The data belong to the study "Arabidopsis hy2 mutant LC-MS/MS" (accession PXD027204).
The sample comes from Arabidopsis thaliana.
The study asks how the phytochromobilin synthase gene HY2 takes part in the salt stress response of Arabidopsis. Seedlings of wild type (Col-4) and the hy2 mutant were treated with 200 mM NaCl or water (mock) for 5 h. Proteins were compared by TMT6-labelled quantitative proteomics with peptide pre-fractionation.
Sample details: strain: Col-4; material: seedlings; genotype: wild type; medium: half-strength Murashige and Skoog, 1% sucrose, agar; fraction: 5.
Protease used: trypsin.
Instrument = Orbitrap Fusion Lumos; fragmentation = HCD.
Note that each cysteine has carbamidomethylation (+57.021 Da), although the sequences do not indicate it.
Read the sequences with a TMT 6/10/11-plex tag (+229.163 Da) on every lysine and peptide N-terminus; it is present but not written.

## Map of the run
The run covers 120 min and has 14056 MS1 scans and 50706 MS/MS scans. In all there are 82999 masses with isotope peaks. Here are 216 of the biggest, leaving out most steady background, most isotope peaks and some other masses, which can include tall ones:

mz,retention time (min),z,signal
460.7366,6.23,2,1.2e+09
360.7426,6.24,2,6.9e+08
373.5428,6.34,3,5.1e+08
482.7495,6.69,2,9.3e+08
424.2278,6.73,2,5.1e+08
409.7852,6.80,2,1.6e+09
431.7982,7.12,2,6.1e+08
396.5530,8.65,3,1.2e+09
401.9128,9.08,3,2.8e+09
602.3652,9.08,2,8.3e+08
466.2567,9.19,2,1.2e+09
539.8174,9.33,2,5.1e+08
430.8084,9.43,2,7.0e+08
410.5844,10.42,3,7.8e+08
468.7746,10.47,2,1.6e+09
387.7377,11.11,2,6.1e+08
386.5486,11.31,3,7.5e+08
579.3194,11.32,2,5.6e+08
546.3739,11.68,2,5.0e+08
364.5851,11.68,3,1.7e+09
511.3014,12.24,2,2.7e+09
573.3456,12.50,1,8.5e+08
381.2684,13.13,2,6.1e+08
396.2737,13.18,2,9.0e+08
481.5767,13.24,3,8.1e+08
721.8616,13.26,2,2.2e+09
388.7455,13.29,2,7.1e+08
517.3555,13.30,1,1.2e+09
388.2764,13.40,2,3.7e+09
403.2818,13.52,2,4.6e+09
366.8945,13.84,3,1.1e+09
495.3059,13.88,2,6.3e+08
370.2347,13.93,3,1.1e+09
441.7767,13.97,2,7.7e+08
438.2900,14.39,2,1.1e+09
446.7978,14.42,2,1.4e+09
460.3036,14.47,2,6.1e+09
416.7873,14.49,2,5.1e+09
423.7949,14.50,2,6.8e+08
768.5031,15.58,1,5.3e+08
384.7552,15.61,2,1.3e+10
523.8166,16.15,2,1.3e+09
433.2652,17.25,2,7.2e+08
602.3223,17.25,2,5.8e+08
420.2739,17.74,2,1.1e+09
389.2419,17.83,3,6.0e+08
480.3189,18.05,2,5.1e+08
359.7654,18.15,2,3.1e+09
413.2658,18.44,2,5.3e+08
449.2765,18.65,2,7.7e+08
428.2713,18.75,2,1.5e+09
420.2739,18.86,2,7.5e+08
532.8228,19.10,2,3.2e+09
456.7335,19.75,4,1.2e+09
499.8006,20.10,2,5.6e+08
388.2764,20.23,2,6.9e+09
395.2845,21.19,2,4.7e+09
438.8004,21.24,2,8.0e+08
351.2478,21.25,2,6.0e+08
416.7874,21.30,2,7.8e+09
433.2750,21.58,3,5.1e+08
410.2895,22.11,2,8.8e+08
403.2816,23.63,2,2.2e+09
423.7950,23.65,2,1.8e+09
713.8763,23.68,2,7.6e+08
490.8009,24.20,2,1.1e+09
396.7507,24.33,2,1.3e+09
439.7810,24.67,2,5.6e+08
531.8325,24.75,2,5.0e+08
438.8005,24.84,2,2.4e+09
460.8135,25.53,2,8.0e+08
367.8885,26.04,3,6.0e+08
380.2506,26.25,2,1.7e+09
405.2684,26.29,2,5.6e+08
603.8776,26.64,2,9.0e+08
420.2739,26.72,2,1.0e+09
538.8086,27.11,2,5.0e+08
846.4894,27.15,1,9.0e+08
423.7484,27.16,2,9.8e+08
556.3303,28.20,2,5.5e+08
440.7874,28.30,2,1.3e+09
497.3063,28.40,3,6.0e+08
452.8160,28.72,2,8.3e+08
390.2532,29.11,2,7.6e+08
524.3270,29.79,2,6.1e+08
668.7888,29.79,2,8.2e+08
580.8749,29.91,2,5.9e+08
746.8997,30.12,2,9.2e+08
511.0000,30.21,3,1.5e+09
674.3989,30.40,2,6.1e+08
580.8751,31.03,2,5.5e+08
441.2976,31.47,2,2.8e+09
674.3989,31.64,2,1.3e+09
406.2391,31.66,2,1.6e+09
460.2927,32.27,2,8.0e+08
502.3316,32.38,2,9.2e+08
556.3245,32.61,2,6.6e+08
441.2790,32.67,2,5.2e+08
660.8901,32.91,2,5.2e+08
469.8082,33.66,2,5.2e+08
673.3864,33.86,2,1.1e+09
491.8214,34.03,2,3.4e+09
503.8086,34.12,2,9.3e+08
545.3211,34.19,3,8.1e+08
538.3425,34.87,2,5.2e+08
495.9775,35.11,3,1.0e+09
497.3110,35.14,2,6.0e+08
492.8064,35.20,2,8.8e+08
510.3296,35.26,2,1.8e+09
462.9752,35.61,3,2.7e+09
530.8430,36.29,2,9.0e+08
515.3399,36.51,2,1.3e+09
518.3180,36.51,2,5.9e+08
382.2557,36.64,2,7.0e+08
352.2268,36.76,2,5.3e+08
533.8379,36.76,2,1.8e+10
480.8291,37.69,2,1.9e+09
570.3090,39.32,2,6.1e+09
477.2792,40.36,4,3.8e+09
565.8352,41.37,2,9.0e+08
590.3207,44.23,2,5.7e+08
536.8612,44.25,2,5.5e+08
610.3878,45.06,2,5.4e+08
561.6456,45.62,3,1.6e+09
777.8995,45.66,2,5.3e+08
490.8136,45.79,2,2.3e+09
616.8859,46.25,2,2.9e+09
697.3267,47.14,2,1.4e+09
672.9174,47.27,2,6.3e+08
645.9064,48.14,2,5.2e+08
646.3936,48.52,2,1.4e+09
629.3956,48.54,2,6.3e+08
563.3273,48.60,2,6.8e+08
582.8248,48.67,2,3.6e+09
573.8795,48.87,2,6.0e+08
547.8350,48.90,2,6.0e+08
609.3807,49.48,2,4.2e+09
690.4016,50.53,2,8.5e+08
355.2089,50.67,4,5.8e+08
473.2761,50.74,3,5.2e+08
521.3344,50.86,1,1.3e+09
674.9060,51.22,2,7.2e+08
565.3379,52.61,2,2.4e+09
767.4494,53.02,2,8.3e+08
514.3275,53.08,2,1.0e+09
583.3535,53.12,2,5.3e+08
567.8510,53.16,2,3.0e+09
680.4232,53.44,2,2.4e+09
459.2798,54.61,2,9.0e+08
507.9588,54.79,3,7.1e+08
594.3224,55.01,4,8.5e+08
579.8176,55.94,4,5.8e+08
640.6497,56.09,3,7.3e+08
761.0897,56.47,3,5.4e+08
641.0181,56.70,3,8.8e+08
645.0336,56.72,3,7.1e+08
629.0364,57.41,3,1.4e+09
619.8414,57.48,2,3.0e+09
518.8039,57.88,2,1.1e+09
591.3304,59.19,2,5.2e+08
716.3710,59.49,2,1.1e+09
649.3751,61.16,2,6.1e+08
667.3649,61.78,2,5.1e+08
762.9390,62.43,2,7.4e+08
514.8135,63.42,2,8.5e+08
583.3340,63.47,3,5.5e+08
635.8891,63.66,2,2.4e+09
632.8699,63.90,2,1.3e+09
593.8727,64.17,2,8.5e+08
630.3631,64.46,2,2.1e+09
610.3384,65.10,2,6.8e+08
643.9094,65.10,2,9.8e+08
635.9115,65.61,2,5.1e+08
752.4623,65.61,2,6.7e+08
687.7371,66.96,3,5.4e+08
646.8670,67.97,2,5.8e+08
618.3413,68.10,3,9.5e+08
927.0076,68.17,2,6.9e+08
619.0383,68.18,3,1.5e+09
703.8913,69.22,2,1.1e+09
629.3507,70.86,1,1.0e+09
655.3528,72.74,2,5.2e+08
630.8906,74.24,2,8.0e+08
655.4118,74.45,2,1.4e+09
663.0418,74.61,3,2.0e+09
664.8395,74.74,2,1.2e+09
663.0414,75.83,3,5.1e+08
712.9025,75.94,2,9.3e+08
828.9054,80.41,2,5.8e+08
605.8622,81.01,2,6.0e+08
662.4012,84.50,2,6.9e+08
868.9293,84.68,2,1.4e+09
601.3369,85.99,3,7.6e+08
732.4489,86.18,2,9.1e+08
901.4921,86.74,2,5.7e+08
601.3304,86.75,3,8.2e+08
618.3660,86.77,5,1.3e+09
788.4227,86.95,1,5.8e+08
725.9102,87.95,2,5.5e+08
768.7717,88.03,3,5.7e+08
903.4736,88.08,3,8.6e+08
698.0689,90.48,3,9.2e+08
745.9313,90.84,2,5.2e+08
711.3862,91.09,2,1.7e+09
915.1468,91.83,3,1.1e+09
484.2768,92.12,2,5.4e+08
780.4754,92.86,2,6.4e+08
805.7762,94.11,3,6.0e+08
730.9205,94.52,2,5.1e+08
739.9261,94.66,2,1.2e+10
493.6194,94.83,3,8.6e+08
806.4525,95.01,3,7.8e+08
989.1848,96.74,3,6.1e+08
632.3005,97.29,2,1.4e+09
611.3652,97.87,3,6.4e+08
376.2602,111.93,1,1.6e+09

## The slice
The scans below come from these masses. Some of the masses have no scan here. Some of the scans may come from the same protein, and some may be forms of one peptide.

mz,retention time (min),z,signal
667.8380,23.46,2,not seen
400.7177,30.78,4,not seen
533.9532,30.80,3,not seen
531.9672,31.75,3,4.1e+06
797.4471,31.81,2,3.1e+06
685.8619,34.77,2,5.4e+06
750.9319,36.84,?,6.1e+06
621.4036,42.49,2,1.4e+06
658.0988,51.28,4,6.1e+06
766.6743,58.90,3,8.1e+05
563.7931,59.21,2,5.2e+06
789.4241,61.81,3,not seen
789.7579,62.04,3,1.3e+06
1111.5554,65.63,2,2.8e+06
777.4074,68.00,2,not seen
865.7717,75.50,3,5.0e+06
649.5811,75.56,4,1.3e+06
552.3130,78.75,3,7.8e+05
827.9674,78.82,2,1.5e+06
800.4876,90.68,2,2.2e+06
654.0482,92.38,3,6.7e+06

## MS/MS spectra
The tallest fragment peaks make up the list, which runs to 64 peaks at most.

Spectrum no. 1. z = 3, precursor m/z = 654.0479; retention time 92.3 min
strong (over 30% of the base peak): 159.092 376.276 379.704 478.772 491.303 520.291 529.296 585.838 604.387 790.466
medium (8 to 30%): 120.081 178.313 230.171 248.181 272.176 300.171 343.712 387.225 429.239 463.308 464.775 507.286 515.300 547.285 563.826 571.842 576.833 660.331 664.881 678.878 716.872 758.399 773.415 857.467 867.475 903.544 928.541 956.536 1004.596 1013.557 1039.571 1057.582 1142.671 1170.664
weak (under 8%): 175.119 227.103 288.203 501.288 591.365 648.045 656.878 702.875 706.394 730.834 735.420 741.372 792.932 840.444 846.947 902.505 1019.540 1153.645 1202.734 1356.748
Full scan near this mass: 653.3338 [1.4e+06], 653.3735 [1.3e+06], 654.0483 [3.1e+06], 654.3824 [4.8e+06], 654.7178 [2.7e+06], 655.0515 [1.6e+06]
Peak annotations: y1+ +K (376.276), y2+ +D (491.303), y3+ +L (604.387), y4+ +W (790.466), y5+ +L (903.544), y6+ +T (1004.596), y8+ +VV (1202.734), b4+ (758.399), b4++ (379.704), b5+ +V (857.467), b5++ (429.239), b6+ +V (956.536), b6++ (478.772), b7+ +T (1057.582), b7++ (529.296), b8+ +L (1170.664), b8++ (585.838), b9+ +W (1356.748), b9++ (678.878), b10++ +L (735.420), b11++ +D (792.932), y4-NH3++ (387.225), b4-NH3+ (741.372), b5-NH3+ (840.444), b7-H2O+ (1039.571), b7-H2O++ (520.291), b8-NH3+ (1153.645), b8-H2O++ (576.833), a6+ (928.541), a8+ (1142.671), precursor-H2O+++ (648.045), LW-CO internal (272.176), LW internal (300.171), imm(W) (159.092), tag ion (230.171)
Assignment: REQDVVTLWLDK
ID confidence: secure
Close rivals: n/a

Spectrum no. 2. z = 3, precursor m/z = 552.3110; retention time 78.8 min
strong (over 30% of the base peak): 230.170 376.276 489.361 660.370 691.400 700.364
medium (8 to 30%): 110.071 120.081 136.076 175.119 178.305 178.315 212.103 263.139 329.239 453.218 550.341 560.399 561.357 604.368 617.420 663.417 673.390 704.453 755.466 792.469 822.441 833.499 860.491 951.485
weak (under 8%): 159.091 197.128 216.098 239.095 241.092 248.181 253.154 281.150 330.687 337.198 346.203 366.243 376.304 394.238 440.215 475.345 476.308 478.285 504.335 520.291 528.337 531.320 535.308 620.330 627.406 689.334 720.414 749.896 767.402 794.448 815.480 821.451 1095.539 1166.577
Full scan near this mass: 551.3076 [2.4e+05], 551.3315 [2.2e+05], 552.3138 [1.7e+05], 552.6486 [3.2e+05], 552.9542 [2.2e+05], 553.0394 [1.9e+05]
Peak annotations: y1+ +K (376.276), y2+ +L (489.361), y3+ +A (560.399), y4+ +G (617.420), y5+ +S (704.453), y6+ +E (833.499), b1+ +V (329.239), b2+ +F (476.308), b3+ +Q (604.368), b4+ +S (691.400), b5+ +M (822.441), b6+ +E (951.485), b8+ +SG (1095.539), b9+ +A (1166.577), y6-H2O+ (815.480), b4-H2O+ (673.390), a5+ (794.448), QS internal (216.098), imm(F) (120.081), tag ion (230.170)
Assignment: VFQSMESGALK
ID confidence: probable
Close rivals: n/a

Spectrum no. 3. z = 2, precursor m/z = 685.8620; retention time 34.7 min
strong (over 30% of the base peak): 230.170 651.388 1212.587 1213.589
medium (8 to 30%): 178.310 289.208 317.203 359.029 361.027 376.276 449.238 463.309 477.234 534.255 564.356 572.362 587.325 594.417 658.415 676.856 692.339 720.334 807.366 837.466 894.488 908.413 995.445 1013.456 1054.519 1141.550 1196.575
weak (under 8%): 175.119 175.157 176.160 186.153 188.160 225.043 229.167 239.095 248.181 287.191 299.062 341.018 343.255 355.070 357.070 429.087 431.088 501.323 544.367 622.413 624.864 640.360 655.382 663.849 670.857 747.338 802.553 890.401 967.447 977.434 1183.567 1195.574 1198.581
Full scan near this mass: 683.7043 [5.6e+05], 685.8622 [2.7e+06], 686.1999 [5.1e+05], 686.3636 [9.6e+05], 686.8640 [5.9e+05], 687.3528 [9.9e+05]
Peak annotations: y1+ +K (376.276), y2+ +S (463.309), y3+ +T (564.356), y4+ +S (651.388), y5+ +W (837.466), y6+ +G (894.488), y7+ +C (1054.519), b1+ +S (317.203), b2+ +C (477.234), b3+ +G (534.255), b4+ +W (720.334), b5+ +S (807.366), b6+ +T (908.413), b7+ +S (995.445), b6-H2O+ (890.401), b7-H2O+ (977.434), a1+ (289.208), a2+ (449.238), a4+ (692.339), a7+ (967.447), precursor-H2O++ (676.856), tag ion (230.170)
Assignment: SCGWSTSK
ID confidence: secure
Close rivals: n/a

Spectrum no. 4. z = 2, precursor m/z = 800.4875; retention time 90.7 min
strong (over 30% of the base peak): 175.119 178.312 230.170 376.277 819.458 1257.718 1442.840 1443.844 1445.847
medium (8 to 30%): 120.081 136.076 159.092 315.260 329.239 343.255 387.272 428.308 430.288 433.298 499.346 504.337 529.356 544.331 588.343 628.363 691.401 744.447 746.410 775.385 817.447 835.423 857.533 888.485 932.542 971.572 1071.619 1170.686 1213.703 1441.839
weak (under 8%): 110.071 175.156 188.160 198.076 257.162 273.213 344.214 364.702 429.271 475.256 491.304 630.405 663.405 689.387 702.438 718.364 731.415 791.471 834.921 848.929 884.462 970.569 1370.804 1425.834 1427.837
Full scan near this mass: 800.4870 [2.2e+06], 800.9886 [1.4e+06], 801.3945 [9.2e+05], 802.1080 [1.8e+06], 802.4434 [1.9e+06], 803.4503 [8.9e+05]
Peak annotations: y1+ +R (175.119), y3+ +IV (387.272), y8+ (970.569), y9+ +T (1071.619), y10+ +V (1170.686), y11+ +S (1257.718), b1+ +I (343.255), b2+ +S (430.288), b3+ +V (529.356), b4+ +T (630.405), b5+ +N (744.447), b6+ +L (857.533), b7+ +N (971.572), b9+ +LE (1213.703), y2-NH3+ (257.162), a1+ (315.260), tag ion (230.170)
Assignment: ISVTNLNLEIVR
ID confidence: secure
Close rivals: n/a

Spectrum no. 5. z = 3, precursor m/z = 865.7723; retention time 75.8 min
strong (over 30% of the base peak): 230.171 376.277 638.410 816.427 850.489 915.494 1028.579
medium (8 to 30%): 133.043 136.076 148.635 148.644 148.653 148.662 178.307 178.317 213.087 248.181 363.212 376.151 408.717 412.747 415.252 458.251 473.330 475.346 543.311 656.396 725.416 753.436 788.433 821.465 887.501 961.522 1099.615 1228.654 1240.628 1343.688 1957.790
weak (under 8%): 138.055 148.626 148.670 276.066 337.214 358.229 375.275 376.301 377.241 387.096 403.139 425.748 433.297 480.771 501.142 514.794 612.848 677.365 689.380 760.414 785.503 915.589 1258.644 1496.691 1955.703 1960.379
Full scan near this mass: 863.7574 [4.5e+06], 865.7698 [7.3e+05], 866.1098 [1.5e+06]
Peak annotations: y1+ +K (376.277), y2+ +V (475.346), y3+ +Y (638.410), y4+ +D (753.436), y5+ +P (850.489), y5++ (425.748), y10+ (1496.691), b2+ +NA (415.252), b3+ +Q (543.311), b4+ +L (656.396), b5+ +C (816.427), b6+ +V (915.494), b7+ +L (1028.579), b8+ +A (1099.615), b9+ +E (1228.654), b10+ +D (1343.688), y6-NH3+ (961.522), y6-H2O++ (480.771), a5+ (788.433), a6+ (887.501), PD internal (213.087), DC internal (276.066), PDY internal (376.151), CNQ internal (403.139), imm(C(cam)) (133.043), imm(Y) (136.076), tag ion (230.171)
Assignment: NAQLCVLAEDCNQPDYVK
ID confidence: secure
Close rivals: n/a

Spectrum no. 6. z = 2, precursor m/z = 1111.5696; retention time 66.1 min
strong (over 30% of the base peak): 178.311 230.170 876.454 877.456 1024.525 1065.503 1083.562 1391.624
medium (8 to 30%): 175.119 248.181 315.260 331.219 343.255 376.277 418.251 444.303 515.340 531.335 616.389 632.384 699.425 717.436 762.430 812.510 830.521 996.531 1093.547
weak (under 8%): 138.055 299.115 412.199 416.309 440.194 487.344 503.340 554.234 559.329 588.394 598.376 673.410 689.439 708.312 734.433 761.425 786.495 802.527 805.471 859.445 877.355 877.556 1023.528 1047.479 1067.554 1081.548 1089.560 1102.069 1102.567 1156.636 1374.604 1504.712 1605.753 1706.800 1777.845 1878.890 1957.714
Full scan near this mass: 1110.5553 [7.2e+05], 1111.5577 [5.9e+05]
Peak annotations: y1+ +R (175.119), y10+ (1065.503), y13+ +PND (1391.624), y14+ +I (1504.712), y15+ +T (1605.753), y16+ +T (1706.800), y17+ +A (1777.845), y18+ +T (1878.890), b1+ +L (343.255), b2+ +T (444.303), b3+ +A (515.340), b4+ +T (616.389), b5+ +T (717.436), b6+ +I (830.521), b9+ +PND (1156.636), y13-NH3+ (1374.604), b4-H2O+ (598.376), b5-H2O+ (699.425), b6-H2O+ (812.510), a1+ (315.260), a2+ (416.309), a3+ (487.344), a4+ (588.394), a5+ (689.439), a6+ (802.527), precursor-H2O++ (1102.069), precursor-NH3++ (1102.567), tag ion (230.170)
Assignment: LTATTIPNDGASTMQSVER selected as M+1
ID confidence: probable
Close rivals: n/a

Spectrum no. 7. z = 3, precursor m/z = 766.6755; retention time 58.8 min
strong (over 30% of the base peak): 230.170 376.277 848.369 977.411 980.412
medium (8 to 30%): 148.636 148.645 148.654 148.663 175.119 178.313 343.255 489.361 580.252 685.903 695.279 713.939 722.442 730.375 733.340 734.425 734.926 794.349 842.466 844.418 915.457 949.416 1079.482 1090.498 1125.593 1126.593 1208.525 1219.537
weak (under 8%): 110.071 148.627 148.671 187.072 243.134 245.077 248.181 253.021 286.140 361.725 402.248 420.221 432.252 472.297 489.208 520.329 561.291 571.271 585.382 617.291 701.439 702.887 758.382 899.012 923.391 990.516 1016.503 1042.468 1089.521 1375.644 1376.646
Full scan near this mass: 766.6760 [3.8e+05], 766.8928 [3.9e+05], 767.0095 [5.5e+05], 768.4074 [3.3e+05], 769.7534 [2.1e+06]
Peak annotations: y1+ +R (175.119), y4+ +GTS (420.221), y5+ +C (580.252), y6+ +D (695.279), y7+ +V (794.349), y8+ +E (923.391), y9+ +G (980.412), y10+ +V (1079.482), y11+ +E (1208.525), b2+ +AM (432.252), b3+ +E (561.291), b5+ +GD (733.340), b6+ +D (848.369), b7+ +E (977.411), b8+ +I (1090.498), b9+ +E (1219.537), a7+ (949.416), EG internal (187.072), EI internal (243.134), DE internal (245.077), EVG internal (286.140), tag ion (230.170)
Assignment: AMEGDDEIEVGEVDCGTSR
ID confidence: secure
Close rivals: n/a

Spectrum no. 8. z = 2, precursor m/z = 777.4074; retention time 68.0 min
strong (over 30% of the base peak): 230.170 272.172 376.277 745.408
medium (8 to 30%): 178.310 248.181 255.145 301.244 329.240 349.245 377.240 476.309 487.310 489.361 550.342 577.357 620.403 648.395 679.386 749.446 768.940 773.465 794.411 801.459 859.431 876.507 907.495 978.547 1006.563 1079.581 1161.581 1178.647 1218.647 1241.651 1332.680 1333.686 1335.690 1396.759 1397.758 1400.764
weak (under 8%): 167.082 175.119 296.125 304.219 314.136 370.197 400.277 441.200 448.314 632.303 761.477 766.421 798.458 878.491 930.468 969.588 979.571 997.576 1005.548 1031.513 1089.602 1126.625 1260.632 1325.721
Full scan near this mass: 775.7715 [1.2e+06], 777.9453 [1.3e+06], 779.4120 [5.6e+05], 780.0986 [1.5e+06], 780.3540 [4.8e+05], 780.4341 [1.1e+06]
Peak annotations: y1+ +R (175.119), y2+ +P (272.172), b1+ +V (329.240), b2+ +A (400.277), b3+ +S (487.310), b5+ +CF (794.411), b6+ +L (907.495), b7+ +V (1006.563), y2-NH3+ (255.145), y10-CH4SO+ (1161.581), b8-CH4SO+ (1089.602), b9-CH4SO+ (1218.647), a1+ (301.244), precursor-CH4SO++ (745.408), tag ion (230.170)
Assignment: VASCFLVM(ox)EPR
ID confidence: secure
Close rivals: n/a
Likely also present: FVTALDESSK/2 at m/z 777.94, with y1+ (376.277), b2+ (476.309), y3+ (550.342), b3+ (577.357), b4+ (648.395), y4+ (679.386), b5+ (761.477), b6+ (876.507), b7+ (1005.548), y8+ (1079.581), y9+ (1178.647)

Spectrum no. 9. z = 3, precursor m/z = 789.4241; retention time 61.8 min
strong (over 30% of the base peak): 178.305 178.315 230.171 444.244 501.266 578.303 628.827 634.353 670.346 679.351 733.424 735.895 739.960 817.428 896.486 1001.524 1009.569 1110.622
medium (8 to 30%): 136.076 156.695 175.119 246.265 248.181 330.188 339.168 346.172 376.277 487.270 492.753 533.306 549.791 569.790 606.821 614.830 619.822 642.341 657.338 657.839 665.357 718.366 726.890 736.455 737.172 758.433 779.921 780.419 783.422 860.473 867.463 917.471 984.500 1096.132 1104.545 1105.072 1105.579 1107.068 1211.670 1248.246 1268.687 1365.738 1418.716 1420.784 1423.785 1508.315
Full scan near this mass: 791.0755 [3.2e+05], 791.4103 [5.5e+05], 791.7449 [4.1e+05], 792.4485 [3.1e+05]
Peak annotations: y1+ +R (175.119), y5+ (533.306), y6+ +T (634.353), y7+ +V (733.424), y8+ +Y (896.486), y9+ +L (1009.569), y10+ +T (1110.622), y11+ +T (1211.670), y12+ +G (1268.687), y13+ +P (1365.738), b4++ (330.188), b5+ +V (758.433), b6++ +E (444.244), b7+ +N (1001.524), b7++ (501.266), b8++ +P (549.791), b9++ +G (578.303), b10++ +T (628.827), b11++ +T (679.351), b12++ +L (735.895), b13++ +Y (817.428), y3-NH3+ (346.172), b4-NH3+ (642.341), b7-NH3+ (984.500), b7-NH3++ (492.753), b9-NH3++ (569.790), b10-H2O++ (619.822), b11-H2O++ (670.346), b12-H2O++ (726.890), precursor-H2O+++ (783.422), imm(Y) (136.076), tag ion (230.171)
Assignment: GRSEVENPGTTLYVTGLSTR
ID confidence: secure
Close rivals: n/a

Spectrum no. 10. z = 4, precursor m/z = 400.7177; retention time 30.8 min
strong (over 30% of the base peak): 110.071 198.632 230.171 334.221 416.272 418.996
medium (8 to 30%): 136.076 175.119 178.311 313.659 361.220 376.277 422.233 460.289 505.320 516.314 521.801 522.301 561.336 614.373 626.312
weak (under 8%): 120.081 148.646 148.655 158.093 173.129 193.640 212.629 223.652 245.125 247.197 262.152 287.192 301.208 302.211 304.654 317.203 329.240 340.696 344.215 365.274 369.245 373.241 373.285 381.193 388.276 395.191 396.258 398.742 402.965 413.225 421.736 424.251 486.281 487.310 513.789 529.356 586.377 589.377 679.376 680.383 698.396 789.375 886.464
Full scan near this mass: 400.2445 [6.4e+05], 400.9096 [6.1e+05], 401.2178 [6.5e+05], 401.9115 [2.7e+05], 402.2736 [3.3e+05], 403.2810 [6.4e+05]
Peak annotations: y1+ +R (175.119), y2+ +S (262.152), y3+ +V (361.220), y4+ +V (460.289), y5+ +T (561.336), y6+ +H (698.396), b1+ +G (287.192), b2+ +H (424.251), b2++ (212.629), b4+ +SD (626.312), b4++ (313.659), b5+ +Y (789.375), b5++ (395.191), y1-NH3+ (158.093), y2-NH3+ (245.125), y6-H2O+ (680.383), y6-H2O++ (340.696), b4-H2O++ (304.654), a2+ (396.258), imm(H) (110.071), imm(Y) (136.076), tag ion (230.171)
Assignment: GHSDYLHTVVSR
ID confidence: secure
Close rivals: n/a

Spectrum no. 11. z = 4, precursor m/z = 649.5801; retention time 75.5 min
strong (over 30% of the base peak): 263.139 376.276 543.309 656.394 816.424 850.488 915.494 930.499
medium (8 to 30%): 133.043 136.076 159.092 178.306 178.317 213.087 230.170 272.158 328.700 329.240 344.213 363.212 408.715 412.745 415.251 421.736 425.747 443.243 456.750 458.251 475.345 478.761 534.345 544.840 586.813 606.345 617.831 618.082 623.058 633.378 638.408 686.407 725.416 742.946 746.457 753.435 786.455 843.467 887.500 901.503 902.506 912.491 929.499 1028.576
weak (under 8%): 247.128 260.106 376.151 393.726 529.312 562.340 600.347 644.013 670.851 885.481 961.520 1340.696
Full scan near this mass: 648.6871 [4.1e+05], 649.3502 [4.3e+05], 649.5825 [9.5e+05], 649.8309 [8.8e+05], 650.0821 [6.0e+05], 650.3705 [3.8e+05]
Same neutral mass as scan 5, in a different charge state and at about the same time. Recurring here: scan 5's b6+, b7+, y1+, y2+, y3+, y4+, y5+ and y5++.
Peak annotations: y1+ +K (376.276), y2+ +V (475.345), y3+ +Y (638.408), y4+ +D (753.435), y5+ +P (850.488), y5++ (425.747), b1+ +N (344.213), b2+ +A (415.251), b3+ +Q (543.309), b4+ +L (656.394), b5+ +C (816.424), b6+ +V (915.494), b7+ +L (1028.576), y6-NH3+ (961.520), a6+ (887.500), PD internal (213.087), CV internal (260.106), YV internal (263.139), PDY internal (376.151), imm(C(cam)) (133.043), imm(Y) (136.076), tag ion (230.170)
Assignment: NAQLCVLAEDCNQPDYVK
ID confidence: secure
Close rivals: n/a

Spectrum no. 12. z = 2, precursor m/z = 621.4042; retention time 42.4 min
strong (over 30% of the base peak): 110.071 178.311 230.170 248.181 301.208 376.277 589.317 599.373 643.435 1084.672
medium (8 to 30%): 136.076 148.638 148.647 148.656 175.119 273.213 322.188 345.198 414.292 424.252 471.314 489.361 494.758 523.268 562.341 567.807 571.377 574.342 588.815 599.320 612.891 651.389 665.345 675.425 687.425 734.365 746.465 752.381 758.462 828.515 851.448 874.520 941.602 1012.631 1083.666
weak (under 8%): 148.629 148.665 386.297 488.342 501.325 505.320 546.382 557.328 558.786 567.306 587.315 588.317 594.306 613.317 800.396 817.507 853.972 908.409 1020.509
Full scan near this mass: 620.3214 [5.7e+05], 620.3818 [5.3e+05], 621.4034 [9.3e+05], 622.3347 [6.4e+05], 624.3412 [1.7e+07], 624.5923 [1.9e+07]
Peak annotations: y1+ +K (376.277), y2+ +L (489.361), y3+ +G (546.382), y4+ +P (643.435), y6+ +GQ (828.515), y7+ +L (941.602), b1+ +A (301.208), b2+ +L (414.292), b3+ +G (471.314), b4+ +Q (599.373), a1+ (273.213), a2+ (386.297), a4+ (571.377), precursor-NH3++ (612.891), tag ion (230.170)
Assignment: ALGQPGLK
ID confidence: secure
Close rivals: n/a
Likely also present: TVSGIAPVADASSSQSR/3 at m/z 621.33, with y1+ (175.119), b4+ (574.342), b5+ (687.425), b6+ (758.462), y9+ (908.409)

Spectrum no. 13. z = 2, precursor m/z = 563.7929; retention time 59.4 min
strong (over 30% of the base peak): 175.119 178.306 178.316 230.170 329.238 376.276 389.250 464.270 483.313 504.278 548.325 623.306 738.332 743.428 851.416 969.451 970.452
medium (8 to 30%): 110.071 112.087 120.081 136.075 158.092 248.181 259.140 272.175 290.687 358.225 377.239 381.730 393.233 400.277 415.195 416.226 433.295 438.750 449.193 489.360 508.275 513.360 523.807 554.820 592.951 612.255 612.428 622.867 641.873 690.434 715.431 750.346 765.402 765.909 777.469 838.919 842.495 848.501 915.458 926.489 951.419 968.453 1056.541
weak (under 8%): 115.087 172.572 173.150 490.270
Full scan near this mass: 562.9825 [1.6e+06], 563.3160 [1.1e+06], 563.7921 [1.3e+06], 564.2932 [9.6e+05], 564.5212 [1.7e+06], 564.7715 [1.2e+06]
Peak annotations: y1+ +R (175.119), y3+ +IT (389.250), y4+ +D (504.278), y6+ +MD (750.346), b1+ +F (377.239), b2+ +M (508.275), b3+ +D (623.306), b4+ +D (738.332), b5+ +I (851.416), y1-NH3+ (158.092), y2-NH3+ (259.140), b2-H2O+ (490.270), imm(R-NH3) (112.087), imm(F) (120.081), tag ion (230.170)
Assignment: FMDDITR
ID confidence: secure
Close rivals: n/a

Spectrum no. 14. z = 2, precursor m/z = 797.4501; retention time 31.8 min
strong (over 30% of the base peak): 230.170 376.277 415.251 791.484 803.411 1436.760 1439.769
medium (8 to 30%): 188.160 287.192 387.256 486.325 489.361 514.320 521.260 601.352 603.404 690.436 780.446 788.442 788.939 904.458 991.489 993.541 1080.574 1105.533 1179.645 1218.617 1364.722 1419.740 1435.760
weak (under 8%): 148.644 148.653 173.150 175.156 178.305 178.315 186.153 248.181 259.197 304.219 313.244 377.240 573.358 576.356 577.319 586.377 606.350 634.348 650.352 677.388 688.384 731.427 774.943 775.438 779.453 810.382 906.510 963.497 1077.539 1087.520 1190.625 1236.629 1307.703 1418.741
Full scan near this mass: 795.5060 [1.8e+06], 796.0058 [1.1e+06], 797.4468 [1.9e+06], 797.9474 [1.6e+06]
Peak annotations: y1+ +K (376.277), y2+ +L (489.361), y3+ +N (603.404), y4+ +S (690.436), y5+ +T (791.484), y6+ +D (906.510), y7+ +S (993.541), y8+ +S (1080.574), y9+ +V (1179.645), y10+ +Q (1307.703), b1+ +G (287.192), b2+ +Q (415.251), b3+ +V (514.320), b4+ +S (601.352), b5+ +S (688.384), b6+ +D (803.411), b7+ +T (904.458), b8+ +S (991.489), b9+ +N (1105.533), b10+ +L (1218.617), y3-NH3+ (586.377), b9-H2O+ (1087.520), a1+ (259.197), a2+ (387.256), a3+ (486.325), a4+ (573.358), a8+ (963.497), a9+ (1077.539), a10+ (1190.625), precursor-H2O++ (788.442), precursor-NH3++ (788.939), tag ion (230.170)
Assignment: GQVSSDTSNLK
ID confidence: secure
Close rivals: n/a

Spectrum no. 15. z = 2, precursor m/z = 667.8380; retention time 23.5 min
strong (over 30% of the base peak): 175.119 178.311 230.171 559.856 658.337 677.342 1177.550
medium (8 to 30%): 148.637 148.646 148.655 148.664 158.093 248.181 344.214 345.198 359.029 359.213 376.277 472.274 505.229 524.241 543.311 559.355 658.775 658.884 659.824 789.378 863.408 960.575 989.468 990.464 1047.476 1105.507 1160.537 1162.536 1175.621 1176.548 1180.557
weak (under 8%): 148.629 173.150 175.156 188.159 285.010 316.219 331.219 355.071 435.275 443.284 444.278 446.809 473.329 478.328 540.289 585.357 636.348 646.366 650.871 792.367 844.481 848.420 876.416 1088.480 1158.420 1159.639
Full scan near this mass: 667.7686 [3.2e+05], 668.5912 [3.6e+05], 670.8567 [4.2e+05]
Peak annotations: y1+ +R (175.119), y6+ (677.342), y7+ +D (792.367), y8+ +A (863.408), b1+ +N (344.214), b2+ +Q (472.274), b3+ +A (543.311), b4+ +D (658.337), b5+ +M (789.378), b6+ +S (876.416), b7+ +N (990.464), b8+ +G (1047.476), y1-NH3+ (158.093), a1+ (316.219), a2+ (444.278), a6+ (848.420), tag ion (230.171)
Assignment: NQADMSNGLR
ID confidence: secure
Close rivals: n/a

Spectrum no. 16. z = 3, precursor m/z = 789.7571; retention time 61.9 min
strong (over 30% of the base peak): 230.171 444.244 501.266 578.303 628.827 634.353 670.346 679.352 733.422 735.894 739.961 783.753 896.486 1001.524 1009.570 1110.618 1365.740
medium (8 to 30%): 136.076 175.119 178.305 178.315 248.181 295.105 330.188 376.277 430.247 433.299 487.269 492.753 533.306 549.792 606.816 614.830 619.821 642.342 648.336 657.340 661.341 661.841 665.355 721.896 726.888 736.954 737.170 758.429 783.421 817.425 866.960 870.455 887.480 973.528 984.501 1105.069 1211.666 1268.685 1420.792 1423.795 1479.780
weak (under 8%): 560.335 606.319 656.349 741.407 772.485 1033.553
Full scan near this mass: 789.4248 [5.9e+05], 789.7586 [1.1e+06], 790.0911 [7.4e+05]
Peak annotations: y1+ +R (175.119), y5+ (533.306), y6+ +T (634.353), y7+ +V (733.422), y8+ +Y (896.486), y9+ +L (1009.570), y10+ +T (1110.618), y11+ +T (1211.666), y12+ +G (1268.685), y13+ +P (1365.740), y14+ +N (1479.780), b4++ (330.188), b6+ +VE (887.480), b6++ (444.244), b7+ +N (1001.524), b7++ (501.266), b8++ +P (549.792), b9++ +G (578.303), b10++ +T (628.827), b11++ +T (679.352), b12++ +L (735.894), b13++ +Y (817.425), b14++ +V (866.960), b4-NH3+ (642.342), b5-NH3+ (741.407), b6-NH3+ (870.455), b7-NH3+ (984.501), b7-NH3++ (492.753), b10-H2O++ (619.821), b11-H2O++ (670.346), b12-H2O++ (726.888), a7+ (973.528), precursor-H2O+++ (783.421), precursor-NH3+++ (783.753), imm(Y) (136.076), tag ion (230.171)
Assignment: GRSEVENPGTTLYVTGLSTR selected as M+1
ID confidence: secure
Close rivals: n/a

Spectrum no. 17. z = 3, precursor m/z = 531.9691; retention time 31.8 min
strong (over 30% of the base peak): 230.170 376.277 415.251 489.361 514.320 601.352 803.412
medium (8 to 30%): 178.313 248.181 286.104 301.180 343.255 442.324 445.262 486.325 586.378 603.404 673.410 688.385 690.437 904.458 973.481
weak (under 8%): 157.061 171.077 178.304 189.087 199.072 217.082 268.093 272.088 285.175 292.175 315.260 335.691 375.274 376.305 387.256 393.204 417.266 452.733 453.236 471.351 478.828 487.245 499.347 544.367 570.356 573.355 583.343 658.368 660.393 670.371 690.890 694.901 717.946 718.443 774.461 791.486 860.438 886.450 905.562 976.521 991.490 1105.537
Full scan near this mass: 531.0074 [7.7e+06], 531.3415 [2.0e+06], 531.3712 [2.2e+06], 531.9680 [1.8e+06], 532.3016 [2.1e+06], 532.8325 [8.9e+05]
The same neutral mass as scan 14, at another charge and at about the same time. The peaks in common include that scan's b7+, b8+, b9+, y1+, y2+, y3+, y4+ and y5+.
Peak annotations: y1+ +K (376.277), y2+ +L (489.361), y3+ +N (603.404), y4+ +S (690.437), y5+ +T (791.486), b2+ +GQ (415.251), b3+ +V (514.320), b4+ +S (601.352), b5+ +S (688.385), b6+ +D (803.412), b7+ +T (904.458), b8+ +S (991.490), b9+ +N (1105.537), y2-H2O+ (471.351), y3-NH3+ (586.378), y4-NH3+ (673.410), y5-NH3+ (774.461), y7-NH3+ (976.521), b4-H2O+ (583.343), b5-H2O+ (670.371), b7-H2O+ (886.450), b8-H2O+ (973.481), a2+ (387.256), a3+ (486.325), a4+ (573.355), a5+ (660.393), TS-H2O internal (171.077), TS internal (189.087), DT-H2O internal (199.072), DT internal (217.082), tag ion (230.170)
Assignment: GQVSSDTSNLK
ID confidence: secure
Close rivals: n/a

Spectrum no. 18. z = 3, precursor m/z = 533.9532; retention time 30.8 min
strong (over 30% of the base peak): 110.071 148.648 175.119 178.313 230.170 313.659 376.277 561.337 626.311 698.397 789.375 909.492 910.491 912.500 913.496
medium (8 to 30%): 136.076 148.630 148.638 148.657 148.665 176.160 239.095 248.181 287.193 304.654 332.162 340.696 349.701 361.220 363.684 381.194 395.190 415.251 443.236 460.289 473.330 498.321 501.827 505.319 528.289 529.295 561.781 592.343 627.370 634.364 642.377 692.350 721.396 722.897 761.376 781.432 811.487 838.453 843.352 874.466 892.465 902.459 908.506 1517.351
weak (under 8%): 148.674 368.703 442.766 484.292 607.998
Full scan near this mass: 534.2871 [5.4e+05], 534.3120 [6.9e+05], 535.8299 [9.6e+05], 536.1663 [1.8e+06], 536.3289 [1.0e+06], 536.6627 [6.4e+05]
The same neutral mass as scan 10, at another charge and at about the same time. Shared peaks include that scan's b4++, b5+, b5++, y1+, y3+, y4+, y5+ and y6+.
Peak annotations: y1+ +R (175.119), y3+ +VS (361.220), y4+ +V (460.289), y5+ +T (561.337), y6+ +H (698.397), y6++ (349.701), y7+ +L (811.487), b1+ +G (287.193), b4+ +HSD (626.311), b4++ (313.659), b5+ +Y (789.375), b5++ (395.190), b6+ +L (902.459), y6-H2O++ (340.696), b4-H2O++ (304.654), b8-H2O++ (561.781), a5+ (761.376), a6+ (874.466), imm(H) (110.071), imm(Y) (136.076), tag ion (230.170)
Assignment: GHSDYLHTVVSR
ID confidence: secure
Close rivals: n/a

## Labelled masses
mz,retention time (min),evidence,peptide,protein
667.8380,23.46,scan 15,NQADMSNGLR,SIZ1
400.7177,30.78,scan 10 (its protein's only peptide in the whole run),GHSDYLHTVVSR,THO6 (rests on one peptide)
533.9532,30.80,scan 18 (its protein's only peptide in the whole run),GHSDYLHTVVSR,THO6 (rests on one peptide)
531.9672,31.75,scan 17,GQVSSDTSNLK,SIZ1
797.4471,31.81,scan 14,GQVSSDTSNLK,SIZ1
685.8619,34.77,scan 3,SCGWSTSK,IPK
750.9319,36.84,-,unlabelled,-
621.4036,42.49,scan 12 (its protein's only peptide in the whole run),ALGQPGLK,PI4KG5 (or a close relative) (rests on one peptide)
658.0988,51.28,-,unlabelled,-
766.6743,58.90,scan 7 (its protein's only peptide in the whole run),AMEGDDEIEVGEVDCGTSR,PDIL5-1 (rests on one peptide)
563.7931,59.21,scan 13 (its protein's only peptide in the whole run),FMDDITR,hypothetical protein (A0A7G2FG86) (rests on one peptide)
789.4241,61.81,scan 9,GRSEVENPGTTLYVTGLSTR,hypothetical protein (A0A7G2F675)
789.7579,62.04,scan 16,GRSEVENPGTTLYVTGLSTR selected as M+1,hypothetical protein (A0A7G2F675)
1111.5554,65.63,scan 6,LTATTIPNDGASTMQSVER selected as M+1,SIZ1
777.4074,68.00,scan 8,VASCFLVM(ox)EPR,hypothetical protein (A0A7G2F675)
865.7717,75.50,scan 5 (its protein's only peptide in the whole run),NAQLCVLAEDCNQPDYVK,RPS12C (rests on one peptide)
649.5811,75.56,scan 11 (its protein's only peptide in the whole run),NAQLCVLAEDCNQPDYVK,RPS12C (rests on one peptide)
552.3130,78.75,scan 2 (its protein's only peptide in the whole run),VFQSMESGALK,Uncharacterized protein At1g09290 (Q8H122) (rests on one peptide)
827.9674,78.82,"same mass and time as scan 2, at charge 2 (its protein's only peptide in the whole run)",VFQSMESGALK,Uncharacterized protein At1g09290 (Q8H122) (rests on one peptide)
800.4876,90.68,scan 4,ISVTNLNLEIVR,IPK
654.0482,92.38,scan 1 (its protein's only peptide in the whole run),REQDVVTLWLDK,XTH31 (rests on one peptide)

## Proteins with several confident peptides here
- Scans 3 and 4: 2 peptides of Isopentenyl phosphate kinase (IPK, Q8H1F7). These scans cover residues 128-139 and 155-162 of its 332 residues.
- Scans 6, 14, 15 and 17: 3 peptides of E3 SUMO-protein ligase SIZ1 (SIZ1, Q680Q4). These scans cover residues 88-98, 186-204 and 773-782 of its 884 residues.
- Scans 8, 9 and 16: 2 peptides of hypothetical protein (AT9943_LOCUS17619, A0A7G2F675). These scans cover residues 63-82 and 98-108 of its 269 residues.